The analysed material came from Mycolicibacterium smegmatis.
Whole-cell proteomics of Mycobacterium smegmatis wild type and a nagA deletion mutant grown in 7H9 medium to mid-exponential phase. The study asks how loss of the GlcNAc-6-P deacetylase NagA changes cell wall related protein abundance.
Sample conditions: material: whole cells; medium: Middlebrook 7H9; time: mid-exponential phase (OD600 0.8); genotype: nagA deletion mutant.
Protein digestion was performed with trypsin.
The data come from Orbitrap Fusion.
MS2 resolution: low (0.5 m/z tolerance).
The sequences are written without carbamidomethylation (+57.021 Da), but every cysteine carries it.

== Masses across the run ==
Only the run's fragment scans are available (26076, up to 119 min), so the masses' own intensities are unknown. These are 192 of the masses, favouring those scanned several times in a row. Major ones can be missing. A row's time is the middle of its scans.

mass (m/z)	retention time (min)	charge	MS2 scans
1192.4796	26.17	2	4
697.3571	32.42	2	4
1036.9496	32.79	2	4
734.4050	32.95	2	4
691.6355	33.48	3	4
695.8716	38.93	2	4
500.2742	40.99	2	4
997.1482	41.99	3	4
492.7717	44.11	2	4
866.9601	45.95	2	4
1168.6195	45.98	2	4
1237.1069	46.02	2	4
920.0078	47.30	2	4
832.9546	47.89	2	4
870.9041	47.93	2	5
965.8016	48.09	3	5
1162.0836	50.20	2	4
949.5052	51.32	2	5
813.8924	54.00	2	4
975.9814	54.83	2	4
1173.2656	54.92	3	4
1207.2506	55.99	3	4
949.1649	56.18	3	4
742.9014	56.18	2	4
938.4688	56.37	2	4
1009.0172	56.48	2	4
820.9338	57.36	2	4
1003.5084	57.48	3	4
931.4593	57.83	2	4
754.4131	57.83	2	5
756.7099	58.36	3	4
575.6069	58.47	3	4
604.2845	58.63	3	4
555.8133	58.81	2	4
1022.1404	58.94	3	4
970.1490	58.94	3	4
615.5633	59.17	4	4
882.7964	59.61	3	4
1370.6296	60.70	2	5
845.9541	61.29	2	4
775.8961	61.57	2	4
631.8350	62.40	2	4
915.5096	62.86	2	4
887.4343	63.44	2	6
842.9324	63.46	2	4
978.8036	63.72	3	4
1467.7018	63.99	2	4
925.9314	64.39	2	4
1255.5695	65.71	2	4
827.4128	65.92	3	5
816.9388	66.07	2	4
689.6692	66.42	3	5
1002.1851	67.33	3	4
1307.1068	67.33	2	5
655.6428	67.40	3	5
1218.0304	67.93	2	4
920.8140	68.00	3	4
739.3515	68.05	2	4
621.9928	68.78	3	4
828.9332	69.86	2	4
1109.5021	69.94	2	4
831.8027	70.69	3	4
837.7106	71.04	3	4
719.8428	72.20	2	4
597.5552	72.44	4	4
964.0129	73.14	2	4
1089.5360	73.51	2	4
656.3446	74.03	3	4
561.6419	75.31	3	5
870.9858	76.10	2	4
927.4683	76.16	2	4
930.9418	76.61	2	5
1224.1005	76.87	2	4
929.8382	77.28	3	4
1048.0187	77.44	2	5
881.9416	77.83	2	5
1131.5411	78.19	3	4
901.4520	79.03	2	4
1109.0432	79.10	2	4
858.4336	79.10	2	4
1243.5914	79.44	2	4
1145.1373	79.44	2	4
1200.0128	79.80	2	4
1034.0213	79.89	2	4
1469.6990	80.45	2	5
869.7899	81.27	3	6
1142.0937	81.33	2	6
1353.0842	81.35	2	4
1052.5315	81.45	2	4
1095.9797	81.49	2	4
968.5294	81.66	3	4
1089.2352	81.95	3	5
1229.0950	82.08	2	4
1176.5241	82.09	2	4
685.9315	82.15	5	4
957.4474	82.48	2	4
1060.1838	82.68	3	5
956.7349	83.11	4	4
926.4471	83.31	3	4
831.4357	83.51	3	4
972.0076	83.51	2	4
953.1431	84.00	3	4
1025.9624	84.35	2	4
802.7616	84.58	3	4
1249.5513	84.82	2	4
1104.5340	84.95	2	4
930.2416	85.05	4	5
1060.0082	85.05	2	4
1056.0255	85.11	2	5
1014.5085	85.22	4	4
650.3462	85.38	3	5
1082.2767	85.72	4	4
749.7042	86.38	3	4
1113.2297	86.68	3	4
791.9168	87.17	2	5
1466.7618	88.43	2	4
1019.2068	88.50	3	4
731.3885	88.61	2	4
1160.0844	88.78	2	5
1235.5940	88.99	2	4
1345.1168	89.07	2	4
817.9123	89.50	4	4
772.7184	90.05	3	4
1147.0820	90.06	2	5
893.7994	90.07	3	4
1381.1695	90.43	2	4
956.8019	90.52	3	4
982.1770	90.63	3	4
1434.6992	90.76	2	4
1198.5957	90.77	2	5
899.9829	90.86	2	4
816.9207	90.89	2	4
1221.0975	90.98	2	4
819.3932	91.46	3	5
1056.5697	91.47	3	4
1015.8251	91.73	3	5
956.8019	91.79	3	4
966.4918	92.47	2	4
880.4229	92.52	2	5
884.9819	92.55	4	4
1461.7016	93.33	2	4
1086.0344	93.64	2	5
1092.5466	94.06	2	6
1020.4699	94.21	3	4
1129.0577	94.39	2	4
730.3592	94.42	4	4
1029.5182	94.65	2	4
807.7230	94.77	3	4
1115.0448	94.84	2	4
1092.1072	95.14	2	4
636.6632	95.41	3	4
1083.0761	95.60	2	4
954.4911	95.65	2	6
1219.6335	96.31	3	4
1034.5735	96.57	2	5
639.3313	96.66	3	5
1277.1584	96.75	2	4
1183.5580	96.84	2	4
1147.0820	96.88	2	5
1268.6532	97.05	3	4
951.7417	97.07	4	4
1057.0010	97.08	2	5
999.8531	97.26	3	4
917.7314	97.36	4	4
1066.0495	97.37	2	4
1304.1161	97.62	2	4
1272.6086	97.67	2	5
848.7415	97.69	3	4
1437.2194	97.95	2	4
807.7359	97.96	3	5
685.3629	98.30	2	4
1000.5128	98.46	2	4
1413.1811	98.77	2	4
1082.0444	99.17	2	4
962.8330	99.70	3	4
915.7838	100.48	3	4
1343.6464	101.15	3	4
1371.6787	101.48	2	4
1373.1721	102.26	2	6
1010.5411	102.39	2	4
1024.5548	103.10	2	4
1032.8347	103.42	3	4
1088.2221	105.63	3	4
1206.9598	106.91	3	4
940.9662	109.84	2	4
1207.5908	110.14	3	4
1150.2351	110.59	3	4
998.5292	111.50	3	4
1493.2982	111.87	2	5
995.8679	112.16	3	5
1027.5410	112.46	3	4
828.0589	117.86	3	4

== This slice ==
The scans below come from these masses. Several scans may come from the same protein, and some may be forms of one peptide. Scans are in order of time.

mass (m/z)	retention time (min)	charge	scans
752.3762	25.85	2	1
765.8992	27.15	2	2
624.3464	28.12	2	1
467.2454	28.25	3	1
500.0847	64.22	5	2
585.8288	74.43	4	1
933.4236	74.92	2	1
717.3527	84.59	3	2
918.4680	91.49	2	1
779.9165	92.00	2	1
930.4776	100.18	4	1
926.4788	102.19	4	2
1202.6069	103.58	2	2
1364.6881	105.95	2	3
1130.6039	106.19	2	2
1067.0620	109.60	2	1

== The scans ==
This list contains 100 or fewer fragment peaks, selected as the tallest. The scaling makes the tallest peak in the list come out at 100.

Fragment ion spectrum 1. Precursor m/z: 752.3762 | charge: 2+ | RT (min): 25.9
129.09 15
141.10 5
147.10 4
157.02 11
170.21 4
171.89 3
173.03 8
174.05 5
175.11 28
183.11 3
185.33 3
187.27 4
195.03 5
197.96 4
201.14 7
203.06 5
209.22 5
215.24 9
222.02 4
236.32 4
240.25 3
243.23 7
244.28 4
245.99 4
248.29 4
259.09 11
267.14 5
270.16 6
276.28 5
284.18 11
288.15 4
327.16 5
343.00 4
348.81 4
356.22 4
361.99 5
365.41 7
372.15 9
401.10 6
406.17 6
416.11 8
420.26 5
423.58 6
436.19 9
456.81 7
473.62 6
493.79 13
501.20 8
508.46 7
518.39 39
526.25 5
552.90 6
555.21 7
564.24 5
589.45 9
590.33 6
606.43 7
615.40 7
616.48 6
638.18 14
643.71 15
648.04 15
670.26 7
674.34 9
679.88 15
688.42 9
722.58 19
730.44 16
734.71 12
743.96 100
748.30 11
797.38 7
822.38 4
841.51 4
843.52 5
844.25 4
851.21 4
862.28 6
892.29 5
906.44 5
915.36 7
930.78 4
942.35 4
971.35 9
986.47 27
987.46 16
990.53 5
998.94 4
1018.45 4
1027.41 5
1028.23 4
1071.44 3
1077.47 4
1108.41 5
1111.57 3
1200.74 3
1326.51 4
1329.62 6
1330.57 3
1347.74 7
Best candidate: RFVDAHYGPTGAGR, high, 99%
Source protein: Pyruvate dehydrogenase E1 component (MSMEI_2410, I7FJH0)
Peak annotations: a1 129.09 | y1-H2O 157.02 | y1 175.11 | y2-NH3 215.24 | a2 276.28 | y10++ 493.79 | b4-NH3 501.20 | b4 518.39 | b5 589.45 | y7 615.40 | y13++ 674.34 | y9 915.36 | y10 986.47 | y10 isotope 987.46 | y12 1200.74 | y13 1347.74

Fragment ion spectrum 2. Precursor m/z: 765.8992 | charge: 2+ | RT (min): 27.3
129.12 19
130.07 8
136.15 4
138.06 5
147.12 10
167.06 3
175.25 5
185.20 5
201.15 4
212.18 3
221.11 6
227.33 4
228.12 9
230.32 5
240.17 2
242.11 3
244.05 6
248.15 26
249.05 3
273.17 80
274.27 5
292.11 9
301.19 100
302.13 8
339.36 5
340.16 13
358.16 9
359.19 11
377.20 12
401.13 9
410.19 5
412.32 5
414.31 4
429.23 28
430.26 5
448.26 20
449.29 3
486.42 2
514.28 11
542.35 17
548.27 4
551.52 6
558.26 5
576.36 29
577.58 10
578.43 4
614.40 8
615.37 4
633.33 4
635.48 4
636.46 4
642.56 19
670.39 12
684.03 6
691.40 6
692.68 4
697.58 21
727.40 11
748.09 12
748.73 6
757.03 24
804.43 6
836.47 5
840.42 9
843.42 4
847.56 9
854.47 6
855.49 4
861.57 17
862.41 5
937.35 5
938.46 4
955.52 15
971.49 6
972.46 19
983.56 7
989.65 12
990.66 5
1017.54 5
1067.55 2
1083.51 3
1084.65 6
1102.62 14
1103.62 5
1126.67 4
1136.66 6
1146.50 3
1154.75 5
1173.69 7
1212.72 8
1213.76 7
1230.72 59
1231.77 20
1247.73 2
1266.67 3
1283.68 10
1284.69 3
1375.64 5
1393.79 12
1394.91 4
Best candidate: HYGALQGLDKAETK, high, 99%
Source protein: 2,3-bisphosphoglycerate-dependent phosphoglycerate mutase (gpmA, A0QR00)
Peak annotations: y1-H2O 129.12 | immonium Y 136.15 | y1 147.12 | y2 248.15 | a2 273.17 | b2 301.19 | b3-H2O 340.16 | b3 358.16 | y3-H2O 359.19 | y3 377.20 | b4 429.23 | y4 448.26 | y4 isotope 449.29 | a5 514.28 | b5 542.35 | y5 576.36 | b6 670.39 | y6 691.40 | y13++ 697.58 | b7 727.40 | p-H2O++ 757.03 | y7 804.43 | b8 840.42 | y8-H2O 843.42 | y8 861.57 | y8 isotope 862.41 | b9 955.52 | y9-H2O 971.49 | y9-NH3 972.46 | y9 989.65 | y9 isotope 990.66 | b10 1083.51 | y10-H2O 1084.65 | y10 1102.62 | y10 isotope 1103.62 | a11 1126.67 | b11-H2O 1136.66 | b11 1154.75 | y11 1173.69 | y12-H2O 1212.72 | y12 1230.72 | y12 isotope 1231.77 | b12-NH3 1266.67 | b12 1283.68 | b12 isotope 1284.69 | y13 1393.79 | y13 isotope 1394.91

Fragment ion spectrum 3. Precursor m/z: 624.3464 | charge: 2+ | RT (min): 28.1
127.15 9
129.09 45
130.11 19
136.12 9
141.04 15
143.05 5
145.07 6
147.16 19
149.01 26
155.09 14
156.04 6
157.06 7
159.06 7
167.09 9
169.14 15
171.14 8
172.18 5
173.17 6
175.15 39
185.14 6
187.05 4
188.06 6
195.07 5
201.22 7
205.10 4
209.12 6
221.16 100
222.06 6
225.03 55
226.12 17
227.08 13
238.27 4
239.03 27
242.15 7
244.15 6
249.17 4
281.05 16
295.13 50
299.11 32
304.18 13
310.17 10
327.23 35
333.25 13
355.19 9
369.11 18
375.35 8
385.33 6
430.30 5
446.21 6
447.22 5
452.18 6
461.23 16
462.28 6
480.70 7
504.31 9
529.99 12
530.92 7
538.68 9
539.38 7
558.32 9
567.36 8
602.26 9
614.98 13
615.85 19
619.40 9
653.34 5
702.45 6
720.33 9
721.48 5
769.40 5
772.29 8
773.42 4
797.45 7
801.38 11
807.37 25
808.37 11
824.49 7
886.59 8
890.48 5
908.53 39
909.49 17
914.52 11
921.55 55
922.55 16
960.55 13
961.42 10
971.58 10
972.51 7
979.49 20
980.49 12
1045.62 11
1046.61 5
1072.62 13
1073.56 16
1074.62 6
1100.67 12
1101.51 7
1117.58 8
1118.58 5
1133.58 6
Best candidate: LGRPGGTSAYLR, high, 99%
Source protein: Pyruvate dehydrogenase E1 component (MSMEI_2410, I7FJH0)
Peak annotations: immonium Y 136.12 | a2 143.05 | y1-H2O 157.06 | b2 171.14 | y1 175.15 | a3 299.11 | b3-NH3 310.17 | b3 327.23 | y9++ 461.23 | y4-H2O 504.31 | y10++ 539.38 | b9 797.45 | y8-NH3 807.37 | y8-NH3 isotope 808.37 | y8 824.49 | y9 921.55 | y9 isotope 922.55 | b10 960.55 | b10 isotope 961.42 | b11 1073.56 | b11 isotope 1074.62 | y11-NH3 1117.58 | y11-NH3 isotope 1118.58

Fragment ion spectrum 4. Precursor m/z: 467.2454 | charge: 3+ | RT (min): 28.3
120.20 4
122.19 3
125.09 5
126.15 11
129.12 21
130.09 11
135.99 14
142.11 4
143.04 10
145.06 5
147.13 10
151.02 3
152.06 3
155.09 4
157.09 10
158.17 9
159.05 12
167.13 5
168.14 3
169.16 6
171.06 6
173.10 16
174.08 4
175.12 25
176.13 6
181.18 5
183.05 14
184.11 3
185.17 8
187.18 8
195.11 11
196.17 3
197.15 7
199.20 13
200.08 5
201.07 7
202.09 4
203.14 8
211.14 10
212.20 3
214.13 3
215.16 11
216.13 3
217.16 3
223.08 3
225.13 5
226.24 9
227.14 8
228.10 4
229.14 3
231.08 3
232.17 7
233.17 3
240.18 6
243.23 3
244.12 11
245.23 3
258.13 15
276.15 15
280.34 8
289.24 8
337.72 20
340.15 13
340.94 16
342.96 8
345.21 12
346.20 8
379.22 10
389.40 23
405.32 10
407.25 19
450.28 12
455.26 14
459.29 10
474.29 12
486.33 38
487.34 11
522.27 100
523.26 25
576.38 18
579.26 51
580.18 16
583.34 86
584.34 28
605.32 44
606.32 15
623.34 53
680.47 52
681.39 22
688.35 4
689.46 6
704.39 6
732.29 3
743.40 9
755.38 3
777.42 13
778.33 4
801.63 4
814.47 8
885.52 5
Best candidate: RSYDTPPPPIEK, high, 99%
Source protein: 2,3-bisphosphoglycerate-dependent phosphoglycerate mutase (gpmA, A0QR00)
Peak annotations: a1 or y1-H2O 129.12 | immonium Y 135.99 | y1 147.13 | b2 244.12 | y2 276.15 | y6++ 340.94 | a3 379.22 | y7++ or y3 389.40 | b3 407.25 | y4 486.33 | y4 isotope 487.34 | b4 522.27 | b4 isotope 523.26 | y10++ 579.26 | y5 583.34 | y5 isotope 584.34 | b5-H2O 605.32 | b5 623.34 | y6 680.47 | y6 isotope 681.39 | y7 777.42 | y7 isotope 778.33

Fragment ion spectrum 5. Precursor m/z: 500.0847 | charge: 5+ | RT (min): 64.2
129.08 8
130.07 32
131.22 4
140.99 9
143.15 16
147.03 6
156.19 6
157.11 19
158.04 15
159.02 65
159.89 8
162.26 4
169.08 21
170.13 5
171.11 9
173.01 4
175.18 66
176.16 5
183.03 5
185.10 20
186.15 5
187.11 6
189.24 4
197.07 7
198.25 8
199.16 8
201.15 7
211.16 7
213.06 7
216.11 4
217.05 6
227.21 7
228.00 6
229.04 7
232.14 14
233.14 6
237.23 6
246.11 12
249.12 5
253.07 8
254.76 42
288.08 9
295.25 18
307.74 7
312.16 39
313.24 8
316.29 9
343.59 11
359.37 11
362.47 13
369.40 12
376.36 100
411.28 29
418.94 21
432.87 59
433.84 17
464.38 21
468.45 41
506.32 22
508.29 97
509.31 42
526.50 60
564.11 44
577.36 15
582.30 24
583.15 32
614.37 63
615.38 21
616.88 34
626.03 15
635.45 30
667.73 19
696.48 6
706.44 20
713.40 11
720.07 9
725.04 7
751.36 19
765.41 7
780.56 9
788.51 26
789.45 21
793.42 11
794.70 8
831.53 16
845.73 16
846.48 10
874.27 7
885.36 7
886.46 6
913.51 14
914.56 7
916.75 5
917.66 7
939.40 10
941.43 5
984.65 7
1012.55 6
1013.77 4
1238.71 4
Best candidate: RAITTAHLALDAADRLWIPVHR, high, 99%
Source protein: 2,3-bisphosphoglycerate-dependent phosphoglycerate mutase (gpmA, A0QR00)
Peak annotations: a1 129.08 | immonium W 159.02 | b3++ 171.11 | y1 175.18 | b2-NH3 211.16 | y4++ 254.76 | y2-NH3 295.25 | b6++ 307.74 | y2 312.16 | b7++ 376.36 | y3 411.28 | b8++ 432.87 | b9++ 468.45 | y4 508.29 | y4 isotope 509.31 | b15+++ 526.50 | b16+++ 564.11 | b11++ 582.30 | b6 614.37 | b6 isotope 615.38 | b17+++ 626.03 | y11++ 667.73 | y12++ 725.04 | b7 751.36 | b16++ 845.73 | b8-H2O 846.48

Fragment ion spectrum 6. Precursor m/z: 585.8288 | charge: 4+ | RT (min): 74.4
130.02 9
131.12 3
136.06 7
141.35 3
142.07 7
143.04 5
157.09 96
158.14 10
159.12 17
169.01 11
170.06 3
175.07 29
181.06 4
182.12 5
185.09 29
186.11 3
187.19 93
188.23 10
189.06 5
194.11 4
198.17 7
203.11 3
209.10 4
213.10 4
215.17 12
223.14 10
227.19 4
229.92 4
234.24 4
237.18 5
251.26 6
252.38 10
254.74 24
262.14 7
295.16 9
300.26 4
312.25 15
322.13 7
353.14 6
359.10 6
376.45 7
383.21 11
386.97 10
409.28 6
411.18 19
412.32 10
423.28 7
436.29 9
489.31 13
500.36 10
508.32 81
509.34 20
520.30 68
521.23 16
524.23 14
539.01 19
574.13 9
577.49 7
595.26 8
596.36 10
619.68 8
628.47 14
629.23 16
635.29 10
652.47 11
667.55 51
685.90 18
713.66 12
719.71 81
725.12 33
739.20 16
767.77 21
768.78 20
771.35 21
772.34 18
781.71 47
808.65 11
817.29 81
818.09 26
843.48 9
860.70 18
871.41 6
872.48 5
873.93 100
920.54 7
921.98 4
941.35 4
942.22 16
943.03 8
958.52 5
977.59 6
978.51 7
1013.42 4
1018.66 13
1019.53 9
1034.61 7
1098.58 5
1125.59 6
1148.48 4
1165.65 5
Against scan 5, this peptide measures about 156.10 Da lighter. The peaks in common include scan 5's y1, y2, y3, y4, y4++, y11++ and y12++. Shifted by that mass, divided by the ion's charge: scan 5's b7 to 595.26 (b6 here), b16++ to 767.77 (b15++ here), b17+++ to 574.13 (b16+++ here).
Best candidate: AITTAHLALDAADRLWIPVHR, high, 99%
Source protein: 2,3-bisphosphoglycerate-dependent phosphoglycerate mutase (gpmA, A0QR00)
Peak annotations: a2 or y1-H2O 157.09 | immonium W 159.12 | y1 175.07 | b2 185.09 | y4++ 254.74 | y2-NH3 295.16 | y2 312.25 | y3 411.18 | y4 508.32 | y4 isotope 509.34 | b16+++ 574.13 | b6 595.26 | y9++ 596.36 | y16+++ 628.47 | y11++ 667.55 | y18+++ 685.90 | y19+++ 719.71 | y12++ 725.12 | b15++ 767.77 | y13++ 781.71 | y14++ 817.29 | b16++ 860.70 | y15++ 873.93 | y7 920.54 | y16++ 942.22 | y17++ 977.59

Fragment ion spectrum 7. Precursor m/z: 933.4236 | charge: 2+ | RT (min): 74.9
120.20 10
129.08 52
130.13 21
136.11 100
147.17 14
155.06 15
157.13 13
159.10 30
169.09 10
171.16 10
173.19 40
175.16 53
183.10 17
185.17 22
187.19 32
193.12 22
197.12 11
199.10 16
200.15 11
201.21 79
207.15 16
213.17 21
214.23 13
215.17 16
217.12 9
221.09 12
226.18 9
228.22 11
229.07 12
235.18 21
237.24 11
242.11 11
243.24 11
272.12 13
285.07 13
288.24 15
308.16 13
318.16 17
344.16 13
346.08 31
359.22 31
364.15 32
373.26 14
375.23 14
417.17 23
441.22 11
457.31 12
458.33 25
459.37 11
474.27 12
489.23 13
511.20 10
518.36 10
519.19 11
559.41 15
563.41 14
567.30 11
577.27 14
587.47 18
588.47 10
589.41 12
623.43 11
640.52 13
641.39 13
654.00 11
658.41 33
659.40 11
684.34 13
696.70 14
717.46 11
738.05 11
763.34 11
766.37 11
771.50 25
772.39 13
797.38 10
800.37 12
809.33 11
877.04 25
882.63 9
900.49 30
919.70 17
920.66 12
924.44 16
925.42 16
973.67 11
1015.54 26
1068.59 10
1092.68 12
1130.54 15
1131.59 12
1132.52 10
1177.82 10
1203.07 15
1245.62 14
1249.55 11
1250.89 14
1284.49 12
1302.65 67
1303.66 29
Best candidate: EAYAEGDDDELAEVALR, high, 99%
Source protein: Uncharacterized protein (MSMEI_1844, I7G570)
Peak annotations: immonium Y 136.11 | y1-H2O 157.13 | a2 173.19 | y1 175.16 | b2-H2O 183.10 | b2 201.21 | y2 288.24 | b3-H2O 346.08 | y3 359.22 | b3 364.15 | b4-H2O 417.17 | y4 458.33 | y5 587.47 | y5 isotope 588.47 | y11++ 623.43 | y6-NH3 641.39 | y6 658.41 | y6 isotope 659.40 | y7 771.50 | y7 isotope 772.39 | y8 900.49 | p-H2O++ 924.44 | y9 1015.54 | y10 1130.54 | y10 isotope 1131.59 | y11 1245.62 | y12 1302.65 | y12 isotope 1303.66

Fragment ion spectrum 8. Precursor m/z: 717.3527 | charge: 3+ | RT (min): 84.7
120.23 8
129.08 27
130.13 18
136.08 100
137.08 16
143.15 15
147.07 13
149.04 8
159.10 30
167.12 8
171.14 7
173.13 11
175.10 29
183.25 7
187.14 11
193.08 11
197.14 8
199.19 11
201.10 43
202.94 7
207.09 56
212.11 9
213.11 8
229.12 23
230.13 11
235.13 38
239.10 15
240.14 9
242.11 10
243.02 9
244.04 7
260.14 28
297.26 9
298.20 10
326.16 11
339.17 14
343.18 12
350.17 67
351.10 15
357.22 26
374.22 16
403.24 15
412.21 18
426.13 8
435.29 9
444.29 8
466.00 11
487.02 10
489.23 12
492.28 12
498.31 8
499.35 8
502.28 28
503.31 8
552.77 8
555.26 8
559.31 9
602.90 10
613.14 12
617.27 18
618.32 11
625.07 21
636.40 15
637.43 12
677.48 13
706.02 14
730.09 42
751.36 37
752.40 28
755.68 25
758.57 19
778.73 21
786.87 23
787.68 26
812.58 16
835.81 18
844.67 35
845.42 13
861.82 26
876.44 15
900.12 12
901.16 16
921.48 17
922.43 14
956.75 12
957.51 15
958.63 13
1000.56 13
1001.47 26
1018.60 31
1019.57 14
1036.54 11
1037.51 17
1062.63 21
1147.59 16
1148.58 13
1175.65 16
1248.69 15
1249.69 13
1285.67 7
Best candidate: YADIDGGPLTECLKDVVER, high, 99%
Source protein: 2,3-bisphosphoglycerate-dependent phosphoglycerate mutase (gpmA, A0QR00)
Peak annotations: immonium Y 136.08 | y1 175.10 | a2 207.09 | b2 235.13 | b3 350.17 | b3 isotope 351.10 | y3 403.24 | a4 435.29 | y4 502.28 | y4 isotope 503.31 | y5 or b6-H2O 617.27 | y10++ 625.07 | y12++ 730.09 | y13++ or b14-H2O++ 758.57 | y14++ 786.87 | y15++ 844.67 | y16++ 901.16 | y8-H2O 1000.56 | y8 1018.60 | y8 isotope 1019.57 | y9 1147.59 | y9 isotope 1148.58 | y10 1248.69 | y10 isotope 1249.69

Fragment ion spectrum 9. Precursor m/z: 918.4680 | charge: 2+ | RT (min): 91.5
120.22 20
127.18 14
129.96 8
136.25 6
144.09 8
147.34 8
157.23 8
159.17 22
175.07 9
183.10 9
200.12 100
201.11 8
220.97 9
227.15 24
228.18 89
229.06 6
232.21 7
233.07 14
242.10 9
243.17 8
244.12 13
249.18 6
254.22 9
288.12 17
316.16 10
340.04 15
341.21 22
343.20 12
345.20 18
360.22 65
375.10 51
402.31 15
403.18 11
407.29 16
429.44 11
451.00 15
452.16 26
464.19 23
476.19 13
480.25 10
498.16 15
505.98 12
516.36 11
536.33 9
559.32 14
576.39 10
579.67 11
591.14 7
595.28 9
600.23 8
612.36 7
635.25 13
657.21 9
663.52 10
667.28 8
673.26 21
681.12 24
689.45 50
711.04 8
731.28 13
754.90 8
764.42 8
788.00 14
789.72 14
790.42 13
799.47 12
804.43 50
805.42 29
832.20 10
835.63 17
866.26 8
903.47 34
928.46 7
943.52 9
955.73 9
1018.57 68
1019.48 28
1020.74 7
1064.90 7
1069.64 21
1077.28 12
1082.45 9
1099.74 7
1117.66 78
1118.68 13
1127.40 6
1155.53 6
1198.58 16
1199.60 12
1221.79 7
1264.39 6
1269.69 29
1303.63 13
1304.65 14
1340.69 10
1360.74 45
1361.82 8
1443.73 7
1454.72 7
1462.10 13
Best candidate: NLFTGWVDVDLTDKGR, high, 99%
Source protein: 2,3-bisphosphoglycerate-dependent phosphoglycerate mutase (gpmA, A0QR00)
Peak annotations: immonium F 120.22 | y1-H2O 157.23 | immonium W 159.17 | y1 175.07 | a2 200.12 | b2 228.18 | y2 232.21 | y3-NH3 343.20 | y3 360.22 | b3 375.10 | b4 476.19 | b5-NH3 516.36 | y5-NH3 or y10++ 559.32 | y5 576.39 | y12++ 681.12 | y6 689.45 | a7 790.42 | y7 804.43 | y7 isotope 805.42 | y8 903.47 | y9 1018.57 | y9 isotope 1019.48 | y10-H2O 1099.74 | y10 1117.66 | y10 isotope 1118.68 | y11 1303.63 | y12 1360.74 | y12 isotope 1361.82 | y13-H2O 1443.73

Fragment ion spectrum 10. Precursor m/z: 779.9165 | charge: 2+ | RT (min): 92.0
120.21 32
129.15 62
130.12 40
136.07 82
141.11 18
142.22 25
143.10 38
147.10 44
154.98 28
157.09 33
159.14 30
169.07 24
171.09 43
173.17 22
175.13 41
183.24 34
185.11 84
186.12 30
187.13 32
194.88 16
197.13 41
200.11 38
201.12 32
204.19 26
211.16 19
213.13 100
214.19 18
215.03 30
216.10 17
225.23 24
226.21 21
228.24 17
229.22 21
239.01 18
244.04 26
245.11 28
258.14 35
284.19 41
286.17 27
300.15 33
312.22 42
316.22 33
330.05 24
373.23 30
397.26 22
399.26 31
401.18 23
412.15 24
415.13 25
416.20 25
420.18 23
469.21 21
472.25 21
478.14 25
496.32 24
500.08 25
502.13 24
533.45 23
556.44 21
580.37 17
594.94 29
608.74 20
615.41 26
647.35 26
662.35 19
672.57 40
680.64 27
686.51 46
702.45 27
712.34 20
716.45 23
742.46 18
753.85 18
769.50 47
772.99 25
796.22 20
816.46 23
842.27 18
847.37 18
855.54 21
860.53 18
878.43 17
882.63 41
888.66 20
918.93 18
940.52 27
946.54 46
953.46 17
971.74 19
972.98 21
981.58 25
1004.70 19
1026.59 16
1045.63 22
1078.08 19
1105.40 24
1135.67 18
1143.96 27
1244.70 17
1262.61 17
Best candidate: LGIDDVLM[+15.9949]AQAAGIR, fairly high, 90%
Source protein: Signal recognition particle protein (ffh, A0QV32)
Peak annotations: a2 143.10 | y1-H2O 157.09 | b2 171.09 | y1 175.13 | b3 284.19 | b4 399.26 | y4 416.20 | b5-H2O 496.32 | y6 615.41 | y7 686.51 | y8-NH3 816.46 | y9 946.54 | y10 1045.63

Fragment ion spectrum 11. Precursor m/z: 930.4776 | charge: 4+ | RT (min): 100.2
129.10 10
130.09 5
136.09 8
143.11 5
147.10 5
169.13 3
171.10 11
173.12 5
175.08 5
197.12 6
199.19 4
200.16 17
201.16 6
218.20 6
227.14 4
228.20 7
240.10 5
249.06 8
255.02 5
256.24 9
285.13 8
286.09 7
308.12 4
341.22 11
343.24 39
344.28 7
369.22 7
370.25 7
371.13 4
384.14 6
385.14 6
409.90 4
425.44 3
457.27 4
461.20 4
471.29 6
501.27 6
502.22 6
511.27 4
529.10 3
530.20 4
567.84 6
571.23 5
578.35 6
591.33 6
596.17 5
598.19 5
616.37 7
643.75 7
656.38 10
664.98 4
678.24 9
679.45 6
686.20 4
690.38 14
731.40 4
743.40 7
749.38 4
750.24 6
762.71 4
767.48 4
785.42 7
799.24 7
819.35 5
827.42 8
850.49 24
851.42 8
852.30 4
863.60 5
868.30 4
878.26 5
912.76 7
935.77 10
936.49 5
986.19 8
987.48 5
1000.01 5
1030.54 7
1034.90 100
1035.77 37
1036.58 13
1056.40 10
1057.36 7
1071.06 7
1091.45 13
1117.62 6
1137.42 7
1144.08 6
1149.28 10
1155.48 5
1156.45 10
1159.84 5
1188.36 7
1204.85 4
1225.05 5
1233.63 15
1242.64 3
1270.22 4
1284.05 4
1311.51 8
Best candidate: YLDGM[+15.9949]SDEEVVGLNIPTGIPLRYDLDENLKPVK, fairly high, 90%
Source protein: 2,3-bisphosphoglycerate-dependent phosphoglycerate mutase (gpmA, A0QR00)
Peak annotations: y1-H2O 129.10 | y1 147.10 | a2 249.06 | y3 343.24 | y4 471.29 | b5 596.17 | b12++ 656.38 | y18+++ 690.38 | y7 827.42 | y14++ 850.49 | y16++ 935.77 | y17++ 986.19 | y18++ 1034.90 | b9 1056.40 | b9 isotope 1057.36 | y19++ 1091.45 | b10-H2O 1137.42 | b10 1155.48 | y21++ 1204.85 | y22++ 1233.63 | b12 1311.51

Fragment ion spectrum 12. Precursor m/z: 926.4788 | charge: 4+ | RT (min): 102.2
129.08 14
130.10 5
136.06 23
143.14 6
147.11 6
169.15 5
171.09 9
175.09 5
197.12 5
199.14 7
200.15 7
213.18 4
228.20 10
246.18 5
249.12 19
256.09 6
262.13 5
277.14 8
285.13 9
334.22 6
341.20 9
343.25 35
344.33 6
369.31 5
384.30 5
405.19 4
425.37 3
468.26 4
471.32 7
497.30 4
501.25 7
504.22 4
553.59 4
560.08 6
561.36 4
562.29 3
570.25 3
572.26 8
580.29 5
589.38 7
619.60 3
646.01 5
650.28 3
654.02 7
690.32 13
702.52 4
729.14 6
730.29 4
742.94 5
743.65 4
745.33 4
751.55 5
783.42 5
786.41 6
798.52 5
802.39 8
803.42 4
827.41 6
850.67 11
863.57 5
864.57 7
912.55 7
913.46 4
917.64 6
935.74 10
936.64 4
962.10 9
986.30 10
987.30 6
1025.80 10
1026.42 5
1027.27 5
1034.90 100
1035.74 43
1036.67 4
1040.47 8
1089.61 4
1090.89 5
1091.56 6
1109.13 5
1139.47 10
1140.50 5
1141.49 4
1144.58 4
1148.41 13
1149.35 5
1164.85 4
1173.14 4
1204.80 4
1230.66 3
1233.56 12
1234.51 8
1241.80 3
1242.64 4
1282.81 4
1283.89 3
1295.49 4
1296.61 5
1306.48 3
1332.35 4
Compared with scan 11, this peptide measures about 16.00 Da lighter. Shared peaks include scan 11's y7, y14++, y16++, y17++, y18++, y18+++, y21++ and y22++. Moved by the same mass: scan 11's b5 to 580.29, b9 to 1040.47, b10 to 1139.47, b12 to 1295.49.
Best candidate: YLDGMSDEEVVGLNIPTGIPLRYDLDENLKPVK, high, 99%
Source protein: 2,3-bisphosphoglycerate-dependent phosphoglycerate mutase (gpmA, A0QR00)
Peak annotations: y1-H2O 129.08 | immonium Y 136.06 | y1 147.11 | y2-H2O 228.20 | y2 246.18 | a2 249.12 | b2 277.14 | y3 343.25 | y4 471.32 | b5 580.29 | y18+++ 690.32 | y13++ 802.39 | y7 827.41 | y14++ 850.67 | y16++ 935.74 | y17++ 986.30 | y18-H2O++ 1025.80 | y18++ 1034.90 | b9 1040.47 | b10 1139.47 | b10 isotope 1140.50 | y20++ 1148.41 | y21++ 1204.80 | y22++ 1233.56 | y23++ 1282.81 | b12 1295.49 | y24++ 1332.35

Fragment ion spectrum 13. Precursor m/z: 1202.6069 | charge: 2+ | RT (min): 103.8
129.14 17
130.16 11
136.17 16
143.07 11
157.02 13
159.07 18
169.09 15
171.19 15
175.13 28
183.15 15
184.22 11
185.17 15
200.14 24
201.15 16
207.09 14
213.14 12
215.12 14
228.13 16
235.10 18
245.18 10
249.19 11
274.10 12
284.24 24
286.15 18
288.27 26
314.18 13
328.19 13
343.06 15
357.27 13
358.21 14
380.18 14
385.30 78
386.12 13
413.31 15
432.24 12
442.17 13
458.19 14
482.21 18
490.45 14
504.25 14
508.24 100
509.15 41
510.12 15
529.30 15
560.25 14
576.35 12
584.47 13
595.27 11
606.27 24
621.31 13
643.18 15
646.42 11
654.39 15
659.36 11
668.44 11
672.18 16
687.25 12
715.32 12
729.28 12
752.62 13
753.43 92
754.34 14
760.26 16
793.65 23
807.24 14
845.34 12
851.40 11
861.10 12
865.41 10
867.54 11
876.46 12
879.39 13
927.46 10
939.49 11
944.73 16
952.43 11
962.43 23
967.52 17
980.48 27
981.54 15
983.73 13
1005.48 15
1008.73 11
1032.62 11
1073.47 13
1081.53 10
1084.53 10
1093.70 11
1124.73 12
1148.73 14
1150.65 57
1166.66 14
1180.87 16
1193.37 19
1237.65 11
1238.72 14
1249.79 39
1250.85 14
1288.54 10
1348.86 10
Best candidate: YLDGM[+15.9949]SDEEVVGLNIPTGIPLR, high, 99%
Source protein: 2,3-bisphosphoglycerate-dependent phosphoglycerate mutase (gpmA, A0QR00)
Peak annotations: y1 175.13 | a2 249.19 | y2 288.27 | y3 385.30 | y3 isotope 386.12 | y7 753.43 | y7 isotope 754.34 | b8 927.46 | y9 980.48 | y9 isotope 981.54 | y10 1093.70 | y11 1150.65 | y12 1249.79 | y12 isotope 1250.85 | y13 1348.86

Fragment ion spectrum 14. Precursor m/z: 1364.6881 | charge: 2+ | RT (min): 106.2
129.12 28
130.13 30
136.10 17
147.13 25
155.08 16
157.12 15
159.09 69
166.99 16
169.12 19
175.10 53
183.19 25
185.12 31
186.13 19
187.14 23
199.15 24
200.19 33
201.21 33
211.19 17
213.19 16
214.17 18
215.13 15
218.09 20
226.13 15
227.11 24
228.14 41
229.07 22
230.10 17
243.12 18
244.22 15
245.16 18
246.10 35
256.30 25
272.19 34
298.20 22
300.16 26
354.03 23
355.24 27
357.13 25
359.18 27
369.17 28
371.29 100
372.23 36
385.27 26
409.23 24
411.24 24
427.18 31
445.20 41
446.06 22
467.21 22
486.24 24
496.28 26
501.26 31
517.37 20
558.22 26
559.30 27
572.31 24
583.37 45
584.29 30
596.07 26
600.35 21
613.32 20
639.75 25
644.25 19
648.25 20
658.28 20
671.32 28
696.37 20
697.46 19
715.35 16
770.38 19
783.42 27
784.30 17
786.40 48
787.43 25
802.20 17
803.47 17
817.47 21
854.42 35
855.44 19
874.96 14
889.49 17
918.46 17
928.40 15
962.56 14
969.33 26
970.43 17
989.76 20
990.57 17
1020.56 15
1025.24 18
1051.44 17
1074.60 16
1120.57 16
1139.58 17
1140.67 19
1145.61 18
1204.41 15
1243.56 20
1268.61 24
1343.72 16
Best candidate: DPDPVDYSTGSVGIGATAPIWGAVARR, medium, 75%; or something else, very low, 25%
Source protein: Pyruvate dehydrogenase E1 component (MSMEI_2410, I7FJH0), if the peptide is right
Peak annotations: immonium Y 136.10 | y1-H2O 157.12 | immonium W 159.09 | y1 175.10 | a2 185.12 | b2 213.19 | a3 300.16 | y3-NH3 385.27 | a5 496.28 | y4 501.26 | y5 572.31 | b7 802.20 | b8 889.49 | y8 928.40 | y12 1268.61

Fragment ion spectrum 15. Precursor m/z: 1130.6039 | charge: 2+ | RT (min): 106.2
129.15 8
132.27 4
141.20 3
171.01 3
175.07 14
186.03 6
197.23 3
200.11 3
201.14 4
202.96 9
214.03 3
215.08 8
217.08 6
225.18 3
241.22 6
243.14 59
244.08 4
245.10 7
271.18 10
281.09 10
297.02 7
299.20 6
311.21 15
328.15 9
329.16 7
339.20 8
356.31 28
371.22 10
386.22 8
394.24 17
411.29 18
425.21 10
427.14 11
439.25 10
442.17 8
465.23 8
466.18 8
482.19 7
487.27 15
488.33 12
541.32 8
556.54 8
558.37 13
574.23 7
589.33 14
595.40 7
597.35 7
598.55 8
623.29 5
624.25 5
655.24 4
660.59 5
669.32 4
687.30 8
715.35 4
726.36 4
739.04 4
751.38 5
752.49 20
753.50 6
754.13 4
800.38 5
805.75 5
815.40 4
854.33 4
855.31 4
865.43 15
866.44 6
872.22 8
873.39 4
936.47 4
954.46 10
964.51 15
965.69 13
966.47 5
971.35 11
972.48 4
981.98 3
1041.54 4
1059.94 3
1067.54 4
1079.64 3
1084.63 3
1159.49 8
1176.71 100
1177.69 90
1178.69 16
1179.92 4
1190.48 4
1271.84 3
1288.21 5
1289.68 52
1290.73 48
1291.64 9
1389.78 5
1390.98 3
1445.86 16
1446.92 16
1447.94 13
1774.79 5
Best candidate: GGQLMAEQGVLPDVLYTSLLR, high, 99%
Source protein: 2,3-bisphosphoglycerate-dependent phosphoglycerate mutase (gpmA, A0QR00)
Peak annotations: y1 175.07 | a3 215.08 | b3-H2O 225.18 | b3 243.14 | y2-NH3 271.18 | a4 328.15 | b4-NH3 339.20 | b4 356.31 | b5 487.27 | b6-NH3 541.32 | b6 558.37 | y5 589.33 | b7-H2O 669.32 | b7 687.30 | y6 752.49 | y6 isotope 753.50 | b8 815.40 | b9-H2O 854.33 | b9-NH3 855.31 | y7 865.43 | y7 isotope 866.44 | b9 872.22 | b9 isotope 873.39 | b10-NH3 954.46 | y8 964.51 | b10 971.35 | b10 isotope 972.48 | b11-NH3 1067.54 | y9 1079.64 | b11 1084.63 | y10 1176.71 | y10 isotope 1177.69 | y11-H2O 1271.84 | y11 1289.68 | y11 isotope 1290.73 | y13 1445.86 | y13 isotope 1446.92

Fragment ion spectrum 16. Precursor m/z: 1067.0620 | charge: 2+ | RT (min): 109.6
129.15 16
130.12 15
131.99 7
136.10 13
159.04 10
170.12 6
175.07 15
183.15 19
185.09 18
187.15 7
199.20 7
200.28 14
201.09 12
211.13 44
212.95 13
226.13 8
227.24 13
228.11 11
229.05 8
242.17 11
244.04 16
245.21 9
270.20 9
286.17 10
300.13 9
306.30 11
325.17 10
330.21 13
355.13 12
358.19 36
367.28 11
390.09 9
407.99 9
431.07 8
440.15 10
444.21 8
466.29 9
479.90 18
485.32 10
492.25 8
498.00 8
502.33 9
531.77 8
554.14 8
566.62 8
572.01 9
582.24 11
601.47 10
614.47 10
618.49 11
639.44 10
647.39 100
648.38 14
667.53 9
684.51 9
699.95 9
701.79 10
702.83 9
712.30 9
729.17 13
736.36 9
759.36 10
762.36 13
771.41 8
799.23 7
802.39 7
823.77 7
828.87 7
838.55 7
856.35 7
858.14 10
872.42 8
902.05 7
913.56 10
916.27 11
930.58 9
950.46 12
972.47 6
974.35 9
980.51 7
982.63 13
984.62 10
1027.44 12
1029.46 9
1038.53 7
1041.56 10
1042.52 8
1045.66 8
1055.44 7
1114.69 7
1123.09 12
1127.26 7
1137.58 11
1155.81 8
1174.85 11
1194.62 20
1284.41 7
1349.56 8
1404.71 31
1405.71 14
Best candidate: WGQPLFPIGVLYDPFVER, high, 99%
Source protein: Pyruvate dehydrogenase E1 component (MSMEI_2410, I7FJH0)
Peak annotations: immonium Y 136.10 | y1 175.07 | b2-H2O 226.13 | b2 244.04 | b3-NH3 355.13 | a5 554.14 | b5 582.24 | y5 647.39 | y5 isotope 648.38 | b6-NH3 712.30 | y6 762.36 | y15-H2O++ 872.42 | y8 1038.53 | y9 1137.58 | y10 1194.62 | y12 1404.71 | y12 isotope 1405.71

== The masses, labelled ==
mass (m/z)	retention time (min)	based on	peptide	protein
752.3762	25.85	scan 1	RFVDAHYGPTGAGR	Pyruvate dehydrogenase E1 component (I7FJH0)
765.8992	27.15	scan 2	HYGALQGLDKAETK	gpmA
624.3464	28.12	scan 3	LGRPGGTSAYLR	Pyruvate dehydrogenase E1 component (I7FJH0)
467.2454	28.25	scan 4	RSYDTPPPPIEK	gpmA
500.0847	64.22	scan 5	RAITTAHLALDAADRLWIPVHR	gpmA
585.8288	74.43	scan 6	AITTAHLALDAADRLWIPVHR	gpmA
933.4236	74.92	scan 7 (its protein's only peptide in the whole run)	EAYAEGDDDELAEVALR	Uncharacterized protein (I7G570) (rests on one peptide)
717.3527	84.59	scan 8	YADIDGGPLTECLKDVVER	gpmA
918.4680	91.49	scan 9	NLFTGWVDVDLTDKGR	gpmA
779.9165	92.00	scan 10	LGIDDVLM[+15.9949]AQAAGIR	ffh
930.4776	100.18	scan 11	YLDGM[+15.9949]SDEEVVGLNIPTGIPLRYDLDENLKPVK	gpmA
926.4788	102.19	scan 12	YLDGMSDEEVVGLNIPTGIPLRYDLDENLKPVK	gpmA
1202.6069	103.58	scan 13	YLDGM[+15.9949]SDEEVVGLNIPTGIPLR	gpmA
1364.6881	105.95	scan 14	DPDPVDYSTGSVGIGATAPIWGAVARR (uncertain)	Pyruvate dehydrogenase E1 component (I7FJH0), if the peptide is right
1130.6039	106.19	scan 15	GGQLMAEQGVLPDVLYTSLLR	gpmA
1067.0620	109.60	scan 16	WGQPLFPIGVLYDPFVER	Pyruvate dehydrogenase E1 component (I7FJH0)

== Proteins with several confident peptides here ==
- Scans 1, 3 and 16: 3 peptides of Pyruvate dehydrogenase E1 component (MSMEI_2410, I7FJH0). These scans cover residues 177-190, 540-557 and 627-638 of its 828 residues. Scan 14 may belong here too.
- Scans 2, 4, 5, 6, 8, 9, 11, 12, 13 and 15: 9 peptides of 2,3-bisphosphoglycerate-dependent phosphoglycerate mutase (gpmA, A0QR00). These scans cover residues 18-33, 39-81, 89-102, 115-126, 138-156 and 190-222 of its 247 residues.